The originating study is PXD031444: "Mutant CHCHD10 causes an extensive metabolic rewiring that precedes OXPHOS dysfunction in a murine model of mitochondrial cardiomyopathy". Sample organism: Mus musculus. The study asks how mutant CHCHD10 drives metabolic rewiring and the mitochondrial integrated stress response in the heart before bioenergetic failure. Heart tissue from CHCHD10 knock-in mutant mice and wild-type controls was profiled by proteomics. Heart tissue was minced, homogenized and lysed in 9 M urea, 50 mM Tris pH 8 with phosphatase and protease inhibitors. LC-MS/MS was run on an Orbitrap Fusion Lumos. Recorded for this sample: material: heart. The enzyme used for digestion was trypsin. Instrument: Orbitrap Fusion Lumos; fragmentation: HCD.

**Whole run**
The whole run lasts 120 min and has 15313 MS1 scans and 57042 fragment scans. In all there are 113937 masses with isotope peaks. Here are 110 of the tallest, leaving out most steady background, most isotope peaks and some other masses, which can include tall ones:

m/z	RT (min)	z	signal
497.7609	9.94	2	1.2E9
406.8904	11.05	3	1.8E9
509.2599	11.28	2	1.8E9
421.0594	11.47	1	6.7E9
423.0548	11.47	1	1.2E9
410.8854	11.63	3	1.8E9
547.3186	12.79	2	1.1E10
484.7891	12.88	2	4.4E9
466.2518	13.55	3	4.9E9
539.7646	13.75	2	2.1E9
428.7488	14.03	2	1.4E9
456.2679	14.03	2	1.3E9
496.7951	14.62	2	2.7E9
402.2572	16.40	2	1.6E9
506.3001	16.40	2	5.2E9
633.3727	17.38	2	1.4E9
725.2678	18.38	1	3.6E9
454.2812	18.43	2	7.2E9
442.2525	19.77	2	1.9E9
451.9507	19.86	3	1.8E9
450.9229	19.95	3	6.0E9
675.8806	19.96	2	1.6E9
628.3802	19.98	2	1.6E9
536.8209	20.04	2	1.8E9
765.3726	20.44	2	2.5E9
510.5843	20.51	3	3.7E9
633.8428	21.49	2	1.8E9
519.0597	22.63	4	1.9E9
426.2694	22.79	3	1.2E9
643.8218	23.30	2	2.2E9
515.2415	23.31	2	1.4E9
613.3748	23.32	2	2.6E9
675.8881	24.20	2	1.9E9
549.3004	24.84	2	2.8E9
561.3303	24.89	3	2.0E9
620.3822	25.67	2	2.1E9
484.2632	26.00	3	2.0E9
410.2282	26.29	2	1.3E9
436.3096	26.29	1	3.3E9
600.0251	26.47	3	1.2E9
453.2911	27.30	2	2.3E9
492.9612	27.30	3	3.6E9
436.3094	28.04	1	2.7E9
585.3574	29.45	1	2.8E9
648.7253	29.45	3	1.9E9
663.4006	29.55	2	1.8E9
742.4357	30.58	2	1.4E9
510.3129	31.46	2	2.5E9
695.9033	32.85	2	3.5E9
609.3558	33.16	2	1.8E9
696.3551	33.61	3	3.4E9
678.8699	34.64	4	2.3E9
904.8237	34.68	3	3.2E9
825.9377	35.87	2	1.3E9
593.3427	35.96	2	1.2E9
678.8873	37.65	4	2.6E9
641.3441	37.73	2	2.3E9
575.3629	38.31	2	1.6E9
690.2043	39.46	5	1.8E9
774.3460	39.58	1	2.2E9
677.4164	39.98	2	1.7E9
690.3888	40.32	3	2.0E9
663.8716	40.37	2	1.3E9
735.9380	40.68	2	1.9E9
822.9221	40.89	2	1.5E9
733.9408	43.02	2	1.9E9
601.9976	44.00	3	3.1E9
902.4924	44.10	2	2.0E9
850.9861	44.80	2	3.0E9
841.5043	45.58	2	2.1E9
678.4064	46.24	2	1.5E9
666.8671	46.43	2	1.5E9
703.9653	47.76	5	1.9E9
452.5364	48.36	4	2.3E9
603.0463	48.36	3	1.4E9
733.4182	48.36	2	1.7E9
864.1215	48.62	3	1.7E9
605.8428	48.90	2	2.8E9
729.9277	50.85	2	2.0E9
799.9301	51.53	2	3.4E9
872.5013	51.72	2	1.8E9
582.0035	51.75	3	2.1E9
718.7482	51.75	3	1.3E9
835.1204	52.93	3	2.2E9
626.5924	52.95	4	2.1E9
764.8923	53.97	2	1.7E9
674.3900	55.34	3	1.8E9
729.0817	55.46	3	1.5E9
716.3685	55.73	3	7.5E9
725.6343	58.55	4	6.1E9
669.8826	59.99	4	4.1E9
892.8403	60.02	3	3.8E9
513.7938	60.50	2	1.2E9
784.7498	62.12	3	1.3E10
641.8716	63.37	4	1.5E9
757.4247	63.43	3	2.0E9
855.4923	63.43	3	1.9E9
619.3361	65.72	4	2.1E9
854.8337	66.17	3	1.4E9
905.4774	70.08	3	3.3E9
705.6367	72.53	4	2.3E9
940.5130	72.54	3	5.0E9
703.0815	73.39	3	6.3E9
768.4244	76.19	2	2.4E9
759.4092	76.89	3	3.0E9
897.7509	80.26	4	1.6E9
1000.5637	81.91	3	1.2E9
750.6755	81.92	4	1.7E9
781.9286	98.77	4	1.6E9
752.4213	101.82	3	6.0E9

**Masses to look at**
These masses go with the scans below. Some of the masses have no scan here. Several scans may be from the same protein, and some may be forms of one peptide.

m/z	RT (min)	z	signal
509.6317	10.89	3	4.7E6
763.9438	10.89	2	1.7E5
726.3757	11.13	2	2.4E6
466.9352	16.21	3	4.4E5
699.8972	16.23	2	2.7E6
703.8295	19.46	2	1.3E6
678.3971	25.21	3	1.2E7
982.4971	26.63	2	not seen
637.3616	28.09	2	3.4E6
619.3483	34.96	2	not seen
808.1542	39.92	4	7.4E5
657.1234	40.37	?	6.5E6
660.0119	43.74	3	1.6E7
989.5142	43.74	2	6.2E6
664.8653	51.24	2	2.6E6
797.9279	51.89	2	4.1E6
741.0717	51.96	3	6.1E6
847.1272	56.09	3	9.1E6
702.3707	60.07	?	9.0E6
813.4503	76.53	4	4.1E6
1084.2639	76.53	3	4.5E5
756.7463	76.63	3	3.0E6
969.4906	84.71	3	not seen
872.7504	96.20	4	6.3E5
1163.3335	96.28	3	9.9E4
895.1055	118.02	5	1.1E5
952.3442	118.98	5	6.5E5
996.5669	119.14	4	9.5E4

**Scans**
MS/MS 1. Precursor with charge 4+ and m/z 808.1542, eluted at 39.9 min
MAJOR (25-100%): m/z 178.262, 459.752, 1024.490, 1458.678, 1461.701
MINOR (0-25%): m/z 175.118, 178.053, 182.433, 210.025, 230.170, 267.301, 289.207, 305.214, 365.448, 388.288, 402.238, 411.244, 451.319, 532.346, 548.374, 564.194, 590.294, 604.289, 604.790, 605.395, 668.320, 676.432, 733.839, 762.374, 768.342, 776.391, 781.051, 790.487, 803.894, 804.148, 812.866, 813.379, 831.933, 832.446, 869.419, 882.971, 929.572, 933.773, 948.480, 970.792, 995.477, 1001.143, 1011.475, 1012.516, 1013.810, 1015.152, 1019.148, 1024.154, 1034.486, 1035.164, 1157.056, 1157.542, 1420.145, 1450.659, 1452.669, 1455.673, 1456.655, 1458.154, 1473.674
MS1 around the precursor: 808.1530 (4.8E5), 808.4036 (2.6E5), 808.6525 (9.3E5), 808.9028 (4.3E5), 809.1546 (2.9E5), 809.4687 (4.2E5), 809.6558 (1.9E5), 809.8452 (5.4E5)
Matched peaks:
m/z 459.752: b6²⁺
m/z 804.148: parent-NH3⁴⁺ iso1
m/z 676.432: y4
m/z 451.319: y1
m/z 929.572: y7
m/z 733.839: b10²⁺
m/z 548.374: y2
m/z 402.238: b5²⁺
m/z 605.395: y3
m/z 604.790: b8²⁺ iso1
m/z 604.289: b8²⁺
m/z 668.320: b9²⁺
m/z 803.894: parent-NH3⁴⁺
m/z 869.419: b13²⁺
m/z 812.866: b12²⁺
m/z 831.933: y13²⁺
m/z 532.346: b3
m/z 305.214: cleaved tag
Putative IDs:
1. [TMTpro]-GAVRDDC[Carbamidomethyl]EQMTGLC[Carbamidomethyl]SC[Carbamidomethyl]RPGVAGPK[TMTpro] | near certain, 99%

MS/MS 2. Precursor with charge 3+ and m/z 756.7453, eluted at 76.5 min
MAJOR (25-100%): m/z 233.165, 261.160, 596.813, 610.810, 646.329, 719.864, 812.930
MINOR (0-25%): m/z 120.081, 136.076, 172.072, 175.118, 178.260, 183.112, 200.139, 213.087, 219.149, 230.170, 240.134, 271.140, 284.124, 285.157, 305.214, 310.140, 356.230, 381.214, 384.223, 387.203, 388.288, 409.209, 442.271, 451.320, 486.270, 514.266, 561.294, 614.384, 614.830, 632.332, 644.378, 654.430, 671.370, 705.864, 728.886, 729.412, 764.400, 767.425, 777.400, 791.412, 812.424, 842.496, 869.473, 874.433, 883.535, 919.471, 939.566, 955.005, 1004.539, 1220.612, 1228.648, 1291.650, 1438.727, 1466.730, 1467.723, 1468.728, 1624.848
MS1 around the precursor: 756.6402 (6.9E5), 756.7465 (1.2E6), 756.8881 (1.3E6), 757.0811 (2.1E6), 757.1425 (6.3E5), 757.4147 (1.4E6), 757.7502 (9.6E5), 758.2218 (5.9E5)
Matched peaks:
m/z 812.930: y11²⁺
m/z 233.165: a2
m/z 261.160: b2
m/z 120.081: imm(F)
m/z 271.140: internal VGN
m/z 671.370: y8²⁺
m/z 955.005: y14²⁺
m/z 284.124: internal PAD
m/z 869.473: y12²⁺
m/z 442.271: y4²⁺
m/z 1624.848: y11
m/z 1228.648: y7
m/z 764.400: y10²⁺
m/z 285.157: internal GNL
m/z 883.535: y4
m/z 728.886: y9²⁺
m/z 1004.539: y15²⁺
m/z 305.214: cleaved tag
m/z 514.266: b5-NH3
m/z 175.118: y1
m/z 644.378: b6
m/z 614.830: y7²⁺
m/z 384.223: internal VGNL
Putative IDs:
1. LFVGNLPADITEDEFK[TMTpro]R | near certain, 99%

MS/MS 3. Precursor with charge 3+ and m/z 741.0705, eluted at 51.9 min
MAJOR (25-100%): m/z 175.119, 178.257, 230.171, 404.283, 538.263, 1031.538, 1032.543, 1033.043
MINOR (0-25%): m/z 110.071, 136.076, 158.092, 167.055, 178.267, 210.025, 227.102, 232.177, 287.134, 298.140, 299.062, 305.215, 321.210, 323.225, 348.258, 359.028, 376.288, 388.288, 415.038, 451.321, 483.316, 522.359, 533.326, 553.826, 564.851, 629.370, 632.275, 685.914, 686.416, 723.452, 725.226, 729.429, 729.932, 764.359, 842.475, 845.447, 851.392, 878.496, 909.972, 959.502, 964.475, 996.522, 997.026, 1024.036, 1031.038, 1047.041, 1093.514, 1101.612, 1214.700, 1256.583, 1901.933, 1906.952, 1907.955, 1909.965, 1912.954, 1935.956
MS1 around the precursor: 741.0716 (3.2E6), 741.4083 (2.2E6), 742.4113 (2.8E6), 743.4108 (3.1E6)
Matched peaks:
m/z 175.119: y1
m/z 538.263: y4
m/z 404.283: b1
m/z 629.370: b5²⁺
m/z 964.475: y8
m/z 851.392: y7
m/z 764.359: y6
m/z 305.215: cleaved tag
m/z 1256.583: y10
m/z 729.932: b7²⁺ iso1
m/z 376.288: a1
m/z 564.851: b4²⁺
m/z 686.416: b6²⁺ iso1
m/z 136.076: imm(Y)
m/z 1093.514: y9
m/z 729.429: b7²⁺
m/z 685.914: b6²⁺
m/z 533.326: b2
m/z 298.140: internal PEA
m/z 842.475: b9²⁺
m/z 483.316: b3²⁺
m/z 158.092: y1-NH3
m/z 287.134: y2-NH3
Putative IDs:
1. [TMTpro]-VEK[TMTpro]YEISPEAYER | near certain, 99%

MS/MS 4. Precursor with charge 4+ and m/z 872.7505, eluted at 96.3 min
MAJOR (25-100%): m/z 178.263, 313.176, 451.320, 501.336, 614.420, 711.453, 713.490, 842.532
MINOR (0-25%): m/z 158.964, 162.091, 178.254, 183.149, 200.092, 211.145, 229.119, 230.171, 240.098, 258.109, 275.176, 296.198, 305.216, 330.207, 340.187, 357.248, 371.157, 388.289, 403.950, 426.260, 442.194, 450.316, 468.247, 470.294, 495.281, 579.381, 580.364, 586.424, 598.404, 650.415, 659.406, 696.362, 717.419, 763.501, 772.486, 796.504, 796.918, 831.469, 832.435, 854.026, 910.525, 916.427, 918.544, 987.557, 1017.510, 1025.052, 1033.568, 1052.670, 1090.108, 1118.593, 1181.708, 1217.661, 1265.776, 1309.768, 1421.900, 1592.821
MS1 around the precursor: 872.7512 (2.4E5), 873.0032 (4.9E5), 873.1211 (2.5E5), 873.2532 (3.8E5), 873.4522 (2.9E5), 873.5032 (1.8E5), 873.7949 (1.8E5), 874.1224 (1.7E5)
Matched peaks:
m/z 842.532: b5
m/z 711.453: y7²⁺
m/z 614.420: b3
m/z 713.490: b4
m/z 451.320: y1
m/z 501.336: b2
m/z 340.187: internal EPL
m/z 579.381: y2
m/z 650.415: y3
m/z 468.247: internal PLEQ
m/z 796.504: y9²⁺
m/z 183.149: internal PL-CO
m/z 211.145: internal PL
m/z 1033.568: y13²⁺
m/z 305.216: cleaved tag
m/z 1052.670: b7
m/z 772.486: internal LPEK[TMTpro]
m/z 659.406: internal PEK[TMTpro]
m/z 763.501: y4
m/z 1421.900: y7
m/z 918.544: y11²⁺
m/z 1181.708: b8
m/z 1309.768: b9
m/z 1025.052: y13-NH3²⁺
m/z 854.026: y10²⁺
m/z 598.404: y5²⁺
m/z 586.424: a3
m/z 240.098: internal EQ-H2O
m/z 258.109: internal EQ
m/z 229.119: internal VE
m/z 1090.108: y14²⁺
Putative IDs:
1. [TMTpro]-PVIVEPLEQLDDEDGLPEK[TMTpro]LAQK[TMTpro] | near certain, 99%

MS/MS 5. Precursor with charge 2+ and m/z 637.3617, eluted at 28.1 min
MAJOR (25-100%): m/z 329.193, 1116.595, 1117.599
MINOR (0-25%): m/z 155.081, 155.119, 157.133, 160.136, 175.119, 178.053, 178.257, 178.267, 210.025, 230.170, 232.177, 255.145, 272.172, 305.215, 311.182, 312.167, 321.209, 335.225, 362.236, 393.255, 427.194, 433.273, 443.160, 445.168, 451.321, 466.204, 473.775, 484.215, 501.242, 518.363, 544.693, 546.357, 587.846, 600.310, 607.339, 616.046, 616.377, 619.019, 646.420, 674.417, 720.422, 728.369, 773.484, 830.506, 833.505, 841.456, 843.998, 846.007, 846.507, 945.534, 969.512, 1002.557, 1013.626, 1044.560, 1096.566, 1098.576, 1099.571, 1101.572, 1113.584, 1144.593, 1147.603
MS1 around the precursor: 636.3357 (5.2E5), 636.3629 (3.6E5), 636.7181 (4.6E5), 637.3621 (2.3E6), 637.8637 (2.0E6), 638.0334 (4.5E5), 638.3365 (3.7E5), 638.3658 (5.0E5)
Matched peaks:
m/z 329.193: y3
m/z 945.534: b7
m/z 674.417: b4
m/z 175.119: y1
m/z 546.357: b3
m/z 312.167: y3-NH3
m/z 433.273: b2
m/z 773.484: b5
m/z 255.145: y2-NH3
m/z 1002.557: b8
m/z 305.215: cleaved tag
m/z 841.456: y8
m/z 272.172: y2
m/z 362.236: b1
m/z 600.310: y6
m/z 646.420: a4
m/z 830.506: b6
m/z 484.215: y5-NH3
m/z 728.369: y7
m/z 501.242: y5
m/z 518.363: a3
m/z 427.194: y4-NH3
m/z 311.182: y3-H2O
m/z 155.081: internal GP
Putative IDs:
1. [TMTpro]-GALQVGDGPR | near certain, 99%

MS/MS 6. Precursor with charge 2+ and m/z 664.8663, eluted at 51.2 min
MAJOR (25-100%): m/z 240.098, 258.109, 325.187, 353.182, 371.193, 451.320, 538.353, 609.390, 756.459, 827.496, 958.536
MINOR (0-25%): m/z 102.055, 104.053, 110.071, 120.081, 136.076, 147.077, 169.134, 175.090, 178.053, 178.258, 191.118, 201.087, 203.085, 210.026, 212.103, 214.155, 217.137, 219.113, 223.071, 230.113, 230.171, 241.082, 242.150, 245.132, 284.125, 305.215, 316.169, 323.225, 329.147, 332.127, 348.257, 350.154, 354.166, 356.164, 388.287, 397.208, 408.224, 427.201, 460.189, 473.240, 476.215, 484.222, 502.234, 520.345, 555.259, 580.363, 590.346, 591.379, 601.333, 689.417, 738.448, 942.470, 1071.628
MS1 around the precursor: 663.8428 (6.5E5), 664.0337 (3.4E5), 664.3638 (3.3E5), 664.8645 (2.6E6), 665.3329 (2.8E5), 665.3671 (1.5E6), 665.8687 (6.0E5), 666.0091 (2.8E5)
Matched peaks:
m/z 538.353: y2
m/z 609.390: y3
m/z 258.109: b2
m/z 756.459: y4
m/z 353.182: b3-H2O
m/z 827.496: y5
m/z 240.098: b2-H2O
m/z 451.320: y1
m/z 958.536: y6
m/z 371.193: b3
m/z 484.222: b4-H2O
m/z 245.132: internal IM
m/z 241.082: b2-NH3
m/z 305.215: cleaved tag
m/z 120.081: imm(F)
m/z 316.169: internal IMA
m/z 217.137: internal IM-CO
m/z 350.154: internal MAF
m/z 203.085: internal MA
m/z 219.113: internal AF
m/z 102.055: a1
m/z 1071.628: y7
m/z 555.259: b5-H2O
m/z 191.118: internal AF-CO
m/z 214.155: internal QI-CO
m/z 175.090: internal MA-CO
m/z 591.379: y3-H2O
m/z 354.166: b3-NH3
m/z 520.345: y2-H2O
m/z 104.053: imm(M)
m/z 502.234: b4
m/z 738.448: y4-H2O
m/z 242.150: internal QI
m/z 230.113: a2
Putative IDs:
1. EQIMAFASK[TMTpro] | near certain, 99%

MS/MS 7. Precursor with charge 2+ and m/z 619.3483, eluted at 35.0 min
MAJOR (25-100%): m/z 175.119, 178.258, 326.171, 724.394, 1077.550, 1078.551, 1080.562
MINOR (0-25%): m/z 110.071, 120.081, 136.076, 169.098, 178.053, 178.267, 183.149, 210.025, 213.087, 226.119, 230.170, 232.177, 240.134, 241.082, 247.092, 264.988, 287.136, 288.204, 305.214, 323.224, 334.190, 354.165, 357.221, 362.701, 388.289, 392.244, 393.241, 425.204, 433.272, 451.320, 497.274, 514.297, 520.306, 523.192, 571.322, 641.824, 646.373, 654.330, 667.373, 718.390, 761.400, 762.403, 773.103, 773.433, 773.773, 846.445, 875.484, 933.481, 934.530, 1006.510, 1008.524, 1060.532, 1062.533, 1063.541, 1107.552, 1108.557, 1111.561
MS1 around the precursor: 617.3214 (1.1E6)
Matched peaks:
m/z 175.119: y1
m/z 724.394: b4
m/z 120.081: imm(F)
m/z 305.214: cleaved tag
m/z 520.306: b2
m/z 667.373: b3
m/z 497.274: y4-NH3
m/z 934.530: b6
m/z 571.322: y5
m/z 392.244: b1
m/z 846.445: y7
m/z 718.390: y6
m/z 514.297: y4
m/z 287.136: y2-NH3
Putative IDs:
1. [TMTpro]-SQFGPIER | near certain, 99%

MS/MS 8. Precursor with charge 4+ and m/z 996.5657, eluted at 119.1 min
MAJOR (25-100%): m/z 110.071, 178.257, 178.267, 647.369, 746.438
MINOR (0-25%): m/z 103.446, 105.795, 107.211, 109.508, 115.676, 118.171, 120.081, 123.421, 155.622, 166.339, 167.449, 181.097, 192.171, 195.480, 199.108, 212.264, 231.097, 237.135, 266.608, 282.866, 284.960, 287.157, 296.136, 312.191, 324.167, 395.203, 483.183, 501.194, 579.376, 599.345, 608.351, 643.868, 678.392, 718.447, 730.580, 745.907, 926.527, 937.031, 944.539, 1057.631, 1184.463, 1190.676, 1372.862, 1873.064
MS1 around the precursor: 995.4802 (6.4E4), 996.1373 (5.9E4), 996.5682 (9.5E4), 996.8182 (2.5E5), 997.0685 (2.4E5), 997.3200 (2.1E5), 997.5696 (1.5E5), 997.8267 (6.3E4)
Matched peaks:
m/z 746.438: b4
m/z 647.369: b3
m/z 110.071: imm(H)
m/z 1873.064: y17
m/z 501.194: y4
m/z 944.539: b6
m/z 324.167: internal SHV
m/z 937.031: y17²⁺
m/z 1057.631: b7
m/z 926.527: b6-H2O
m/z 1190.676: y22²⁺
m/z 718.447: a4
m/z 395.203: internal ASHV
m/z 296.136: internal ASH
m/z 483.183: y4-H2O
m/z 120.081: imm(F)
m/z 312.191: internal PTL
Putative IDs:
1. [TMTpro]-QVDVPTLTGAFGILASHVPTLQVLRPGLVVVHTED | toss-up, 60%
2. anything else | toss-up, 40%

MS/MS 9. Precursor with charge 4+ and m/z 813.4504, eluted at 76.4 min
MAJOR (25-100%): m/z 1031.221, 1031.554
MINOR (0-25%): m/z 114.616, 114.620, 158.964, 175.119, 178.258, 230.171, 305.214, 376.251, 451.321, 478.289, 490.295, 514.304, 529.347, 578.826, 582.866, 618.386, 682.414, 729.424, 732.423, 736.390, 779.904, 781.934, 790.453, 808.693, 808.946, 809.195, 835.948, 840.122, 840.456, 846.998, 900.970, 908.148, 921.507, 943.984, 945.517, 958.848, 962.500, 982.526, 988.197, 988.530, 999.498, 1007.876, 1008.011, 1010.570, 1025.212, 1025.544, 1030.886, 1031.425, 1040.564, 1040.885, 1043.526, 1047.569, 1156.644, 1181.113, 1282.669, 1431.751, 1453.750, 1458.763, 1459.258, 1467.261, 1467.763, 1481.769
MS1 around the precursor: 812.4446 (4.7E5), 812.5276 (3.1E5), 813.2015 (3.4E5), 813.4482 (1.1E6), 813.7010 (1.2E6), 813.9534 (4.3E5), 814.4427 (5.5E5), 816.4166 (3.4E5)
Matched peaks:
m/z 578.826: y10²⁺
m/z 175.119: y1
m/z 1043.526: y20²⁺
m/z 840.456: y21³⁺ iso1
m/z 1047.569: b15²⁺
m/z 808.946: parent-NH3⁴⁺
m/z 988.530: b23³⁺ iso1
m/z 618.386: b6²⁺
m/z 582.866: b5²⁺
m/z 835.948: y16²⁺
m/z 790.453: b9²⁺
m/z 943.984: y18²⁺
m/z 514.304: y9²⁺
m/z 682.414: b7²⁺
m/z 809.195: parent-NH3⁴⁺ iso1
m/z 729.424: y6
m/z 732.423: b4
m/z 529.347: y4
m/z 999.498: y19-NH3²⁺
m/z 781.934: b9-NH3²⁺
m/z 958.848: y24³⁺
m/z 846.998: b10²⁺
m/z 376.251: b1
m/z 1008.011: y19²⁺
m/z 305.214: cleaved tag
m/z 988.197: b23³⁺
m/z 1156.644: y10
m/z 945.517: b22³⁺
m/z 840.122: y21³⁺
m/z 1010.570: y9-NH3
m/z 1453.750: y14-NH3
m/z 808.693: parent-H2O⁴⁺
m/z 490.295: b2
Putative IDs:
1. [TMTpro]-ANLEK[TMTpro]AQSELSGAADEAARAEIQIR picked at isotope +1 | near certain, 99%

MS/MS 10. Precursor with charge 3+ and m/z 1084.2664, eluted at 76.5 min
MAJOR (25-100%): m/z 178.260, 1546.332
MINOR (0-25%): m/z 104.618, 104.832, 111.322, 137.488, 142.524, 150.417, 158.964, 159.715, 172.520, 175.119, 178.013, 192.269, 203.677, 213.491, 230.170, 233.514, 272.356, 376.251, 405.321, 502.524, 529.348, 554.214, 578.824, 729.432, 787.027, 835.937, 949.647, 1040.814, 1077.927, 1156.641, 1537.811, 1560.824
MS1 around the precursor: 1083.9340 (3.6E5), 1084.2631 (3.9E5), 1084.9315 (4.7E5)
Matched peaks:
m/z 578.824: y10²⁺
m/z 175.119: y1
m/z 1156.641: y10
m/z 376.251: b1
m/z 835.937: y16²⁺
m/z 529.348: y4
m/z 729.432: y6
m/z 1077.927: parent-H2O³⁺
Putative IDs:
1. [TMTpro]-ANLEK[TMTpro]AQSELSGAADEAARAEIQIR picked at isotope +1 | very likely, 90%

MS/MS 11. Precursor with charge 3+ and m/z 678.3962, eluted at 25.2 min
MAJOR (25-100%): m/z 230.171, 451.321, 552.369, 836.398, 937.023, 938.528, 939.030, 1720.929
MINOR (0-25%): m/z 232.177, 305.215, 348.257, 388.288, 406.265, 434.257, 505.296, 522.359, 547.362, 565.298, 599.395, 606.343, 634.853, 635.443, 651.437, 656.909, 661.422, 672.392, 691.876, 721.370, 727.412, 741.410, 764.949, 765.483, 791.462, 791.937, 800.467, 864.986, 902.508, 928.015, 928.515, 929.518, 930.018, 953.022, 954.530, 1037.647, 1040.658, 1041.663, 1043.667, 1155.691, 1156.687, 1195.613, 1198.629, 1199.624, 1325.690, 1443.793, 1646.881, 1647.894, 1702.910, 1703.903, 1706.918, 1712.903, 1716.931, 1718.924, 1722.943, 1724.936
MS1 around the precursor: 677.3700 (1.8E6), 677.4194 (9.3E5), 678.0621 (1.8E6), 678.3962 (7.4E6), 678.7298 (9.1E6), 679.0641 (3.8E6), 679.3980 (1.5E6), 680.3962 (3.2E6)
Matched peaks:
m/z 552.369: y2
m/z 451.321: y1
m/z 836.398: b5
m/z 599.395: y5²⁺
m/z 721.370: b4
m/z 434.257: b1
m/z 305.215: cleaved tag
m/z 656.909: y6²⁺
m/z 691.876: b7²⁺
m/z 800.467: y9²⁺
m/z 741.410: b8²⁺
m/z 765.483: y4
m/z 505.296: b2
m/z 651.437: y3
m/z 791.937: b9²⁺
m/z 634.853: b6²⁺
m/z 791.462: y9-H2O²⁺
m/z 606.343: b3
m/z 672.392: parent-H2O³⁺
m/z 764.949: y8²⁺
m/z 406.265: a1
Putative IDs:
1. [TMTpro]-EATDDK[TMTpro]NVTK[TMTpro] | near certain, 99%

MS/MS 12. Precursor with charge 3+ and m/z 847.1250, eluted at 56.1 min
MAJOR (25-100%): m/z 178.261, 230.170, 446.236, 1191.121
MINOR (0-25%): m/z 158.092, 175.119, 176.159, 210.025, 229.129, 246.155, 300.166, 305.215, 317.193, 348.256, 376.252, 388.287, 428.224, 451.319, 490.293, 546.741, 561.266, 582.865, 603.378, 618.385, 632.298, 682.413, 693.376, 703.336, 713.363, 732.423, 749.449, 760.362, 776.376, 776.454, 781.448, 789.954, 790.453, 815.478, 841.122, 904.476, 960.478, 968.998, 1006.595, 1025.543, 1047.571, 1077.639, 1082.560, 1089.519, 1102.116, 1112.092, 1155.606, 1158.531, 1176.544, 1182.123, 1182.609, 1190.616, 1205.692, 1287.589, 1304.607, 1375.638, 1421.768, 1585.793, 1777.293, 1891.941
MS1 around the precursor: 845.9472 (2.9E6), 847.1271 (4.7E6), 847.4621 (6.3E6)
Matched peaks:
m/z 446.236: y4
m/z 1176.544: y12
m/z 175.119: y1
m/z 960.478: y10
m/z 376.252: b1
m/z 582.865: b5²⁺
m/z 1375.638: y14
m/z 790.453: b9²⁺
m/z 732.423: b4
m/z 682.413: b7²⁺
m/z 1089.519: y11
m/z 490.293: b2
m/z 760.362: y8
m/z 305.215: cleaved tag
m/z 618.385: b6²⁺
m/z 603.378: b3
m/z 904.476: y15²⁺
m/z 841.122: parent-H2O³⁺
m/z 317.193: y3
m/z 1304.607: y13
m/z 1047.571: b15²⁺
m/z 348.256: a1
m/z 1025.543: y17²⁺
m/z 632.298: y6
m/z 561.266: y5
m/z 1082.560: y18²⁺
m/z 229.129: y2-NH3
m/z 1287.589: y13-NH3
m/z 703.336: y7
m/z 1112.092: b16²⁺
m/z 246.155: y2
m/z 1158.531: y12-H2O
m/z 968.998: y16²⁺
m/z 428.224: y4-H2O
m/z 158.092: y1-NH3
m/z 300.166: y3-NH3
m/z 781.448: b9-H2O²⁺
Putative IDs:
1. [TMTpro]-ANLEK[TMTpro]AQSELSGAADEAAR | near certain, 99%

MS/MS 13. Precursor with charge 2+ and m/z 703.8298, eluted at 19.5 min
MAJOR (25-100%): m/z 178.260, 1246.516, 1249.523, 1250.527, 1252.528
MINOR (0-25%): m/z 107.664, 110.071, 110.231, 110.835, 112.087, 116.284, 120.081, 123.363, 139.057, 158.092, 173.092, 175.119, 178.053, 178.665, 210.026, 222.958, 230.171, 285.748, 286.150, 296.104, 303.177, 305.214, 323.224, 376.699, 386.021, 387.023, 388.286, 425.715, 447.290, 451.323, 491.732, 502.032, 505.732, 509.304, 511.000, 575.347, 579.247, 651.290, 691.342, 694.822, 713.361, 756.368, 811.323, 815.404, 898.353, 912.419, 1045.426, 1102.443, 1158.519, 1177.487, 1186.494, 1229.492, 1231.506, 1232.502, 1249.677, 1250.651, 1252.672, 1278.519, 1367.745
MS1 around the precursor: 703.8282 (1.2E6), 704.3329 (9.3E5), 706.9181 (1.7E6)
Matched peaks:
m/z 175.119: y1
m/z 694.822: parent-H2O²⁺
m/z 509.304: b2
m/z 756.368: b4
m/z 898.353: y8
m/z 158.092: y1-NH3
m/z 1045.426: y9
m/z 303.177: y3
m/z 811.323: y7
m/z 112.087: imm(R-NH3)
m/z 305.214: cleaved tag
m/z 286.150: y3-NH3
m/z 651.290: y6
m/z 120.081: imm(F)
Putative IDs:
1. [TMTpro]-GFSC[Carbamidomethyl]SC[Carbamidomethyl]TAGR | very likely, 90%

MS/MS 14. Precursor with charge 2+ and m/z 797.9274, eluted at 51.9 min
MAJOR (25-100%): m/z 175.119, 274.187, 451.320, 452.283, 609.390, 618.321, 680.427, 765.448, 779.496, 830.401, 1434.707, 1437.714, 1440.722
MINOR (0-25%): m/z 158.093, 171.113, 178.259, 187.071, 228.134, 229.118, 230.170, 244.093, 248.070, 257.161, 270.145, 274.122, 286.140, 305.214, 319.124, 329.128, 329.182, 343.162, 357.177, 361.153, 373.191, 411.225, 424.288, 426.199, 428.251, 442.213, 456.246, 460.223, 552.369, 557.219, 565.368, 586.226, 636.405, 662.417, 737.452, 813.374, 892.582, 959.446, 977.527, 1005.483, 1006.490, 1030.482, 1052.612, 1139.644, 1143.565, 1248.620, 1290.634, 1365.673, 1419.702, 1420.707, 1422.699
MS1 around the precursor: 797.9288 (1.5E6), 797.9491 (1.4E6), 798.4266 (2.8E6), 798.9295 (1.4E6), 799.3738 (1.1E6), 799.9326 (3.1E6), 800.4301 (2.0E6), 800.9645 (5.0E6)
Matched peaks:
m/z 618.321: y6
m/z 830.401: y8
m/z 765.448: b4
m/z 274.187: y2
m/z 452.283: b1
m/z 175.119: y1
m/z 636.405: b3
m/z 565.368: b2
m/z 1143.565: y11
m/z 1030.482: y10
m/z 357.177: internal AGEV
m/z 424.288: a1
m/z 977.527: b6
m/z 305.214: cleaved tag
m/z 286.140: internal GEV
m/z 959.446: y9
m/z 411.225: internal LAEP
m/z 813.374: y8-NH3
m/z 187.071: internal GE
m/z 737.452: a4
m/z 557.219: internal PDSAGE
m/z 257.161: y2-NH3
m/z 229.118: internal EV
m/z 158.093: y1-NH3
Putative IDs:
1. [TMTpro]-FLAEPDSAGEVR | near certain, 99%

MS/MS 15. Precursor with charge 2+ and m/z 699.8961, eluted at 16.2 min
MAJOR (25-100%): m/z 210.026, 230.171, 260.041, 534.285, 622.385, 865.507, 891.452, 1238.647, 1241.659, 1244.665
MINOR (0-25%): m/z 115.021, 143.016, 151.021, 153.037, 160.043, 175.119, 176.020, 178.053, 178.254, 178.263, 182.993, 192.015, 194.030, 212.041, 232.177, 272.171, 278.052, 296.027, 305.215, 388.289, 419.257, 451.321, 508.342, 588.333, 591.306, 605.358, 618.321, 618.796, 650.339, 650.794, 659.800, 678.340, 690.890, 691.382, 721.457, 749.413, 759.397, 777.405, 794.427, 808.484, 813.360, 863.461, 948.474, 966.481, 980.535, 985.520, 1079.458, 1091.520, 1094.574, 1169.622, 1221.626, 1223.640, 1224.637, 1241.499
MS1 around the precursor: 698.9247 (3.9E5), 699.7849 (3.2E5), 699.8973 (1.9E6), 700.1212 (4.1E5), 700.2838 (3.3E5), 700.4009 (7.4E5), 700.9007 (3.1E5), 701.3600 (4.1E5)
Matched peaks:
m/z 534.285: b2
m/z 865.507: y6
m/z 622.385: y3
m/z 891.452: b6
m/z 508.342: y2
m/z 678.340: b4
m/z 691.382: parent-NH3²⁺
m/z 777.405: b5
m/z 305.215: cleaved tag
m/z 690.890: parent-H2O²⁺
m/z 419.257: b1
m/z 980.535: y7
m/z 721.457: y4
m/z 948.474: b7
m/z 451.321: y1
m/z 749.413: a5
m/z 650.339: a4
m/z 808.484: y5
m/z 591.306: b3
m/z 605.358: y3-NH3
m/z 759.397: b5-H2O
m/z 863.461: a6
Putative IDs:
1. [TMTpro]-NDGSVNGK[TMTpro] | near certain, 99%

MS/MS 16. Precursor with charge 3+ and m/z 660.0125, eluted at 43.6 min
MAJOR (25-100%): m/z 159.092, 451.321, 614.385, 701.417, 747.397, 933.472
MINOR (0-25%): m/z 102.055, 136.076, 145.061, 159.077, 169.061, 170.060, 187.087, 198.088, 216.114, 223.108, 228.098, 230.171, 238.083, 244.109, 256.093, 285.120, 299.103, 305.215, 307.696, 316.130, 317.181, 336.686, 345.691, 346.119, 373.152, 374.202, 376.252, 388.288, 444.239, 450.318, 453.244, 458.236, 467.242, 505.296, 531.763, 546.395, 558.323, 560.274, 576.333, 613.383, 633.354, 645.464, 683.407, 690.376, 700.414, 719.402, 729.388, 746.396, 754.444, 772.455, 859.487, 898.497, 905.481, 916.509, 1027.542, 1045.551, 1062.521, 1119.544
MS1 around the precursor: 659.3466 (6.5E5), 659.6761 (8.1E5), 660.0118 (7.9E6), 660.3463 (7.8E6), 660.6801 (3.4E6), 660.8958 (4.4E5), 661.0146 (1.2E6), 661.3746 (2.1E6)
Matched peaks:
m/z 747.397: b6
m/z 159.092: imm(W)
m/z 451.321: y1
m/z 701.417: y3
m/z 614.385: y2
m/z 933.472: b7
m/z 690.376: b5
m/z 772.455: y4
m/z 916.509: y6
m/z 576.333: b3
m/z 905.481: a7
m/z 505.296: b2
m/z 633.354: b4
m/z 1062.521: b8
m/z 376.252: b1
m/z 136.076: imm(Y)
m/z 244.109: internal GW
m/z 305.215: cleaved tag
m/z 859.487: y5
m/z 316.130: internal WE
m/z 898.497: y6-H2O
m/z 159.077: internal SA
m/z 729.388: b6-H2O
m/z 216.114: internal GW-CO
m/z 102.055: imm(E)
m/z 719.402: a6
m/z 1119.544: b9
m/z 1045.551: y7
m/z 373.152: internal GWE
m/z 683.407: y3-H2O
m/z 307.696: y2²⁺
m/z 558.323: b3-H2O
m/z 754.444: y4-H2O
m/z 1027.542: y7-H2O
m/z 145.061: internal GS
Putative IDs:
1. [TMTpro]-AEAGGGWEGSASYK[TMTpro] | near certain, 99%

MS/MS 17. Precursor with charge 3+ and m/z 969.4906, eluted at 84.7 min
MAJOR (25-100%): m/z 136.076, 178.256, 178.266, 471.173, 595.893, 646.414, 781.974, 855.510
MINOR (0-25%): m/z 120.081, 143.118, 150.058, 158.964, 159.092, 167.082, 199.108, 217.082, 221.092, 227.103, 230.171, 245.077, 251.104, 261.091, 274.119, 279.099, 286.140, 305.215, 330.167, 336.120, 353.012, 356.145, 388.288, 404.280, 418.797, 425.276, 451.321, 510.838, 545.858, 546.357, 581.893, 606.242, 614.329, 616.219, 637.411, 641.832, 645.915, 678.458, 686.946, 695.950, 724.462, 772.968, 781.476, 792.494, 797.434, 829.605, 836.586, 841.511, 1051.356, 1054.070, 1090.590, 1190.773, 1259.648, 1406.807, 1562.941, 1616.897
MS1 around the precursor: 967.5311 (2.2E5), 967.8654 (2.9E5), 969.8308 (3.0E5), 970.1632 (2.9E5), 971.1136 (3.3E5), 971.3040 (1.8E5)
Matched peaks:
m/z 781.974: b10²⁺
m/z 646.414: b7²⁺
m/z 595.893: b6²⁺
m/z 855.510: b11²⁺
m/z 471.173: internal PEED
m/z 136.076: imm(Y)
m/z 695.950: b8²⁺
m/z 637.411: b7-H2O²⁺
m/z 546.357: b5²⁺
m/z 836.586: b2
m/z 245.077: internal ED
m/z 418.797: b2²⁺
m/z 227.103: internal PE
m/z 261.091: y2-H2O
m/z 686.946: b8-H2O²⁺
m/z 356.145: internal PEE
m/z 217.082: internal ED-CO
m/z 305.215: cleaved tag
m/z 199.108: internal PE-CO
m/z 404.280: b1
m/z 286.140: internal GLD
m/z 1190.773: b6
m/z 724.462: b9²⁺
m/z 120.081: imm(F)
m/z 150.058: y1
m/z 510.838: b4²⁺
m/z 336.120: internal DYG
m/z 1090.590: b15²⁺
m/z 772.968: b10-H2O²⁺
m/z 1562.941: b10
m/z 279.099: y2
m/z 221.092: internal YG
Putative IDs:
1. [TMTpro]-VK[TMTpro]PSAVTVGDFPEEDYGLDEM | near certain, 99%

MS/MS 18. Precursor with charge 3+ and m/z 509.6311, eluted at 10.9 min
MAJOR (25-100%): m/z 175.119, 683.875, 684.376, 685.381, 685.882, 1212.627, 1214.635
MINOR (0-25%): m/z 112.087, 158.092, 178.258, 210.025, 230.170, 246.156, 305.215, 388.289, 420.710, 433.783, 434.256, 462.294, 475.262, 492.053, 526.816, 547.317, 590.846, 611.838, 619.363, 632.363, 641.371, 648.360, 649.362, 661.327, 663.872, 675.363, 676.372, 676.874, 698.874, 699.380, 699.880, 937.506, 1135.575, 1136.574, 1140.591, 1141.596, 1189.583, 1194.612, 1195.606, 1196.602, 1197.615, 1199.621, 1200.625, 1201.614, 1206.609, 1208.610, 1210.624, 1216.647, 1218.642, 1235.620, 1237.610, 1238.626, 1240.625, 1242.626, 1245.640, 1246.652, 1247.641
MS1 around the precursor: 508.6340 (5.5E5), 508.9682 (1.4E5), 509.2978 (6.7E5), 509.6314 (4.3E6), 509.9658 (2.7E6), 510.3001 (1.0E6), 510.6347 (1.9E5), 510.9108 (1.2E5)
Matched peaks:
m/z 175.119: y1
m/z 526.816: b4²⁺
m/z 475.262: y4
m/z 590.846: b5²⁺
m/z 434.256: b1
m/z 641.371: b6²⁺
m/z 547.317: y7²⁺
m/z 661.327: y6
m/z 158.092: y1-NH3
m/z 246.156: y2
m/z 433.783: b2²⁺
m/z 305.215: cleaved tag
m/z 462.294: b3²⁺
m/z 632.363: b6-H2O²⁺
m/z 112.087: imm(R-NH3)
Putative IDs:
1. [TMTpro]-EK[TMTpro]GEQTAR | near certain, 99%

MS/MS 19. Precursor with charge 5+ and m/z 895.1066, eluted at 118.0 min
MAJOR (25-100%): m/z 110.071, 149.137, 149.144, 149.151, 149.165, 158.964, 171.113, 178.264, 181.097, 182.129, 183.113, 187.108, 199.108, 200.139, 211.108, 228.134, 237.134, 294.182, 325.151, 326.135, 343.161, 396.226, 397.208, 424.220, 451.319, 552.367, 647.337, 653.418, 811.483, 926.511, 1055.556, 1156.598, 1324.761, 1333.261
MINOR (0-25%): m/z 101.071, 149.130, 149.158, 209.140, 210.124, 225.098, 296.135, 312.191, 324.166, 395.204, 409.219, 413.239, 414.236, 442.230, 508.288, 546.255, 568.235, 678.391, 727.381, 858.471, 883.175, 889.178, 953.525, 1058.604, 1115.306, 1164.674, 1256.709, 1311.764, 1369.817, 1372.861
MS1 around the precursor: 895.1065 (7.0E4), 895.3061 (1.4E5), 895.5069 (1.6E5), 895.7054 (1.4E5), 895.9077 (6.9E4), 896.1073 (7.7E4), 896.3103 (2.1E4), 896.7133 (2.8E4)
Matched peaks:
m/z 325.151: b3-H2O
m/z 343.161: b3
m/z 1333.261: y22²⁺
m/z 200.139: a2
m/z 110.071: imm(H)
m/z 326.135: b3-NH3
m/z 811.483: y5
m/z 653.418: y3
m/z 181.097: internal PT-H2O
m/z 211.108: b2-NH3
m/z 199.108: internal PT
m/z 552.367: y2
m/z 451.319: y1
m/z 1055.556: y7
m/z 926.511: y6
m/z 424.220: b4-H2O
m/z 228.134: b2
m/z 647.337: y9²⁺
m/z 171.113: internal GI
m/z 1156.598: y8
m/z 1324.761: y22-NH3²⁺
m/z 294.182: internal PTL-H2O
m/z 237.134: internal HV
m/z 296.135: internal ASH
m/z 409.219: internal LASH
m/z 442.230: b4
m/z 210.124: b2-H2O
m/z 209.140: internal HV-CO
m/z 889.178: y22³⁺
m/z 225.098: internal SH
m/z 414.236: a4
m/z 312.191: internal PTL
m/z 395.204: internal ASHV
m/z 324.166: internal SHV
m/z 101.071: a1
m/z 413.239: internal PTLT
Putative IDs:
1. QVDVPTLTGAFGILASHVPTLQVLRPGLVVVHTEDGTTTK[TMTpro] | very likely, 90%

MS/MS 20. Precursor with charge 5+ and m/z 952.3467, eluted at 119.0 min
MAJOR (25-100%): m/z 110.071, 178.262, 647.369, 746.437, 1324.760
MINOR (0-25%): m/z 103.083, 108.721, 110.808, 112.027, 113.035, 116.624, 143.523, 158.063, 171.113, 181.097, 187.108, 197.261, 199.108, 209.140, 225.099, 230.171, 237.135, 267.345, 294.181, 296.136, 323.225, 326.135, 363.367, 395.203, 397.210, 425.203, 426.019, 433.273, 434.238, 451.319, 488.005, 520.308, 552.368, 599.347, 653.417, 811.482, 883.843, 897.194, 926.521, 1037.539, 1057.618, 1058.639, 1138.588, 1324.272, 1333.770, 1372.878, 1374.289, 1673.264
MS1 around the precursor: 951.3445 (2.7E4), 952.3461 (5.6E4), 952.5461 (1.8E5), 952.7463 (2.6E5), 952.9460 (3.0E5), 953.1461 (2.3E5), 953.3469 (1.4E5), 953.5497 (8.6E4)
Matched peaks:
m/z 746.437: b4
m/z 647.369: b3
m/z 110.071: imm(H)
m/z 811.482: y5
m/z 451.319: y1
m/z 1324.272: y22²⁺
m/z 1057.618: b7
m/z 433.273: b1
m/z 1037.539: y7
m/z 1138.588: y8
m/z 552.368: y2
m/z 653.417: y3
m/z 926.521: b6-H2O
m/z 395.203: internal ASHV
m/z 296.136: internal ASH
Putative IDs:
1. [TMTpro]-QVDVPTLTGAFGILASHVPTLQVLRPGLVVVHTED[Dehydrated]GTTTK[TMTpro] | long shot, 20%
2. [TMTpro]-QVDVPTLTGAFGILASHVPTLQVLRPGLVVVHTE[Dehydrated]DGTTTK[TMTpro] | long shot, 10%
3. anything else | likely, 70%
These differ only in where the modification sits.

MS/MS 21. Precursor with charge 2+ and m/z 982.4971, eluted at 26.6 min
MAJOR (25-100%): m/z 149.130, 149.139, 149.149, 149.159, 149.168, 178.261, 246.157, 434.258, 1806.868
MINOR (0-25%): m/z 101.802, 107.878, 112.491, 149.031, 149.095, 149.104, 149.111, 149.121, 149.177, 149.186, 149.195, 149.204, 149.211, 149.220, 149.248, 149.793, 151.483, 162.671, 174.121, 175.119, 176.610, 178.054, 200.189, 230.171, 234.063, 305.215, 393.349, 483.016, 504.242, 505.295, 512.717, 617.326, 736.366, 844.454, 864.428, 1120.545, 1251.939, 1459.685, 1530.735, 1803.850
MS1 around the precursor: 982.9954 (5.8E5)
Matched peaks:
m/z 246.157: y2
m/z 434.258: b1
m/z 1530.735: y13
m/z 505.295: b2
m/z 1120.545: b7
m/z 736.366: b4
m/z 175.119: y1
m/z 864.428: b5
m/z 844.454: y7
m/z 305.215: cleaved tag
m/z 617.326: y5
m/z 504.242: y4
Putative IDs:
1. [TMTpro]-EAAC[Carbamidomethyl]QQQVQIEEAR | near certain, 99%

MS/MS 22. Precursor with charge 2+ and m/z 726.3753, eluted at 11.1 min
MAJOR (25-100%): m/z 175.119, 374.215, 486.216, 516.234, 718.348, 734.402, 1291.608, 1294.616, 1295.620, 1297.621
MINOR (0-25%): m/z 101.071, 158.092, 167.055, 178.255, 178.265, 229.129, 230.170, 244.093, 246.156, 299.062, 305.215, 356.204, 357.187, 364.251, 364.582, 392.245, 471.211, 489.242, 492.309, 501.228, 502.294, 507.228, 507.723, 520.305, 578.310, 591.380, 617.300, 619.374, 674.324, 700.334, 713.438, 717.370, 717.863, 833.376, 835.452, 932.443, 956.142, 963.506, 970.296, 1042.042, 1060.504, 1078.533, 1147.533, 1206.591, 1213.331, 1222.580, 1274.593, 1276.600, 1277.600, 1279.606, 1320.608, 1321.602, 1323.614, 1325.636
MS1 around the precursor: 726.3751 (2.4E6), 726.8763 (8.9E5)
Matched peaks:
m/z 718.348: y6
m/z 374.215: y3
m/z 175.119: y1
m/z 734.402: b4
m/z 1078.533: b7
m/z 520.305: b2
m/z 392.245: b1
m/z 619.374: b3
m/z 932.443: y8
m/z 833.376: y7
m/z 1060.504: y9
m/z 717.370: parent-H2O²⁺
m/z 835.452: b5
m/z 1206.591: b8
m/z 963.506: b6
m/z 305.215: cleaved tag
m/z 357.187: y3-NH3
m/z 158.092: y1-NH3
m/z 717.863: parent-NH3²⁺
m/z 591.380: a3
m/z 246.156: y2
m/z 489.242: y4
m/z 229.129: y2-NH3
m/z 364.251: a1
m/z 356.204: y3-H2O
m/z 502.294: b2-H2O
m/z 700.334: y6-H2O
m/z 492.309: a2
m/z 617.300: y5
m/z 244.093: internal QD
m/z 101.071: imm(Q)
Putative IDs:
1. [TMTpro]-SQVDTQDQAR | near certain, 99%

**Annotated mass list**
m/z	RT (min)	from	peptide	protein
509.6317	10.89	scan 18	[TMTpro]-EK[TMTpro]GEQTAR	Klhl40
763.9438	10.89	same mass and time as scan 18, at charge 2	[TMTpro]-EK[TMTpro]GEQTAR	Klhl40
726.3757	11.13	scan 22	[TMTpro]-SQVDTQDQAR	Rars2
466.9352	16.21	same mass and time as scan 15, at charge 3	[TMTpro]-NDGSVNGK[TMTpro]	Tbcb
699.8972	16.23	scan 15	[TMTpro]-NDGSVNGK[TMTpro]	Tbcb
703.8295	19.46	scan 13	[TMTpro]-GFSC[Carbamidomethyl]SC[Carbamidomethyl]TAGR	Agrn
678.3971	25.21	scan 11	[TMTpro]-EATDDK[TMTpro]NVTK[TMTpro]	Rars2
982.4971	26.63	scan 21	[TMTpro]-EAAC[Carbamidomethyl]QQQVQIEEAR	Agrn
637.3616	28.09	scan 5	[TMTpro]-GALQVGDGPR	Agrn
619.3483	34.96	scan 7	[TMTpro]-SQFGPIER	Sfpq
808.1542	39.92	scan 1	[TMTpro]-GAVRDDC[Carbamidomethyl]EQMTGLC[Carbamidomethyl]SC[Carbamidomethyl]RPGVAGPK[TMTpro]	Agrn
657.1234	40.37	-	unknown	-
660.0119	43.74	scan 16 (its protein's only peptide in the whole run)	[TMTpro]-AEAGGGWEGSASYK[TMTpro]	Wbp2 (rests on one peptide)
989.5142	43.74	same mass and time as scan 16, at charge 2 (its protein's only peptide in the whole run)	[TMTpro]-AEAGGGWEGSASYK[TMTpro]	Wbp2 (rests on one peptide)
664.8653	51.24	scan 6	EQIMAFASK[TMTpro]	Coq6
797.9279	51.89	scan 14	[TMTpro]-FLAEPDSAGEVR	Klhl40
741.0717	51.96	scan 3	[TMTpro]-VEK[TMTpro]YEISPEAYER	Tbcb
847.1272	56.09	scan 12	[TMTpro]-ANLEK[TMTpro]AQSELSGAADEAAR	Atp5f1d
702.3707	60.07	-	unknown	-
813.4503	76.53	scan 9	[TMTpro]-ANLEK[TMTpro]AQSELSGAADEAARAEIQIR picked at isotope +1	Atp5f1d
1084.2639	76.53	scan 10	[TMTpro]-ANLEK[TMTpro]AQSELSGAADEAARAEIQIR picked at isotope +1	Atp5f1d
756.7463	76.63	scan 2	LFVGNLPADITEDEFK[TMTpro]R	Sfpq
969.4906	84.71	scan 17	[TMTpro]-VK[TMTpro]PSAVTVGDFPEEDYGLDEM	Tbcb
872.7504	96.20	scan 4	[TMTpro]-PVIVEPLEQLDDEDGLPEK[TMTpro]LAQK[TMTpro]	Sfpq
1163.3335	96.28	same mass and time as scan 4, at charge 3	[TMTpro]-PVIVEPLEQLDDEDGLPEK[TMTpro]LAQK[TMTpro]	Sfpq
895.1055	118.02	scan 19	QVDVPTLTGAFGILASHVPTLQVLRPGLVVVHTEDGTTTK[TMTpro]	Atp5f1d
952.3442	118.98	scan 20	[TMTpro]-QVDVPTLTGAFGILASHVPTLQVLRPGLVVVHTED[Dehydrated]GTTTK[TMTpro] (only a guess)	Atp5f1d, if the peptide is right
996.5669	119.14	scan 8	[TMTpro]-QVDVPTLTGAFGILASHVPTLQVLRPGLVVVHTED (uncertain)	Atp5f1d, if the peptide is right

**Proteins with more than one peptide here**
- Scans 1, 5, 13 and 21: 4 peptides of Agrin (Agrn, A2ASQ1). These scans cover residues 542-555, 748-771, 1234-1243 and 1618-1627 of its 1950 residues.
- Scans 2, 4 and 7: 3 peptides of Splicing factor, proline- and glutamine-rich (Sfpq, Q8VIJ6). These scans cover residues 291-307, 384-391 and 436-458 of its 699 residues.
- Scans 3, 15 and 17: 3 peptides of Tubulin-folding cofactor B (Tbcb, Q9D1E6). These scans cover residues 104-116, 204-211 and 224-244 of its 244 residues.
- Scans 9, 10, 12 and 19: 3 peptides of ATP synthase F(1) complex subunit delta, mitochondrial (Atp5f1d, Q9D3D9). These scans cover residues 57-96 and 132-156 of its 168 residues. Scans 8 and 20 may belong here too.
- Scans 11 and 22: 2 peptides of Probable arginine--tRNA ligase, mitochondrial (Rars2, Q3U186). These scans cover residues 57-66 and 212-221 of its 578 residues.
- Scans 14 and 18: 2 peptides of Kelch-like protein 40 (Klhl40, Q9D783). These scans cover residues 62-73 and 274-281 of its 621 residues.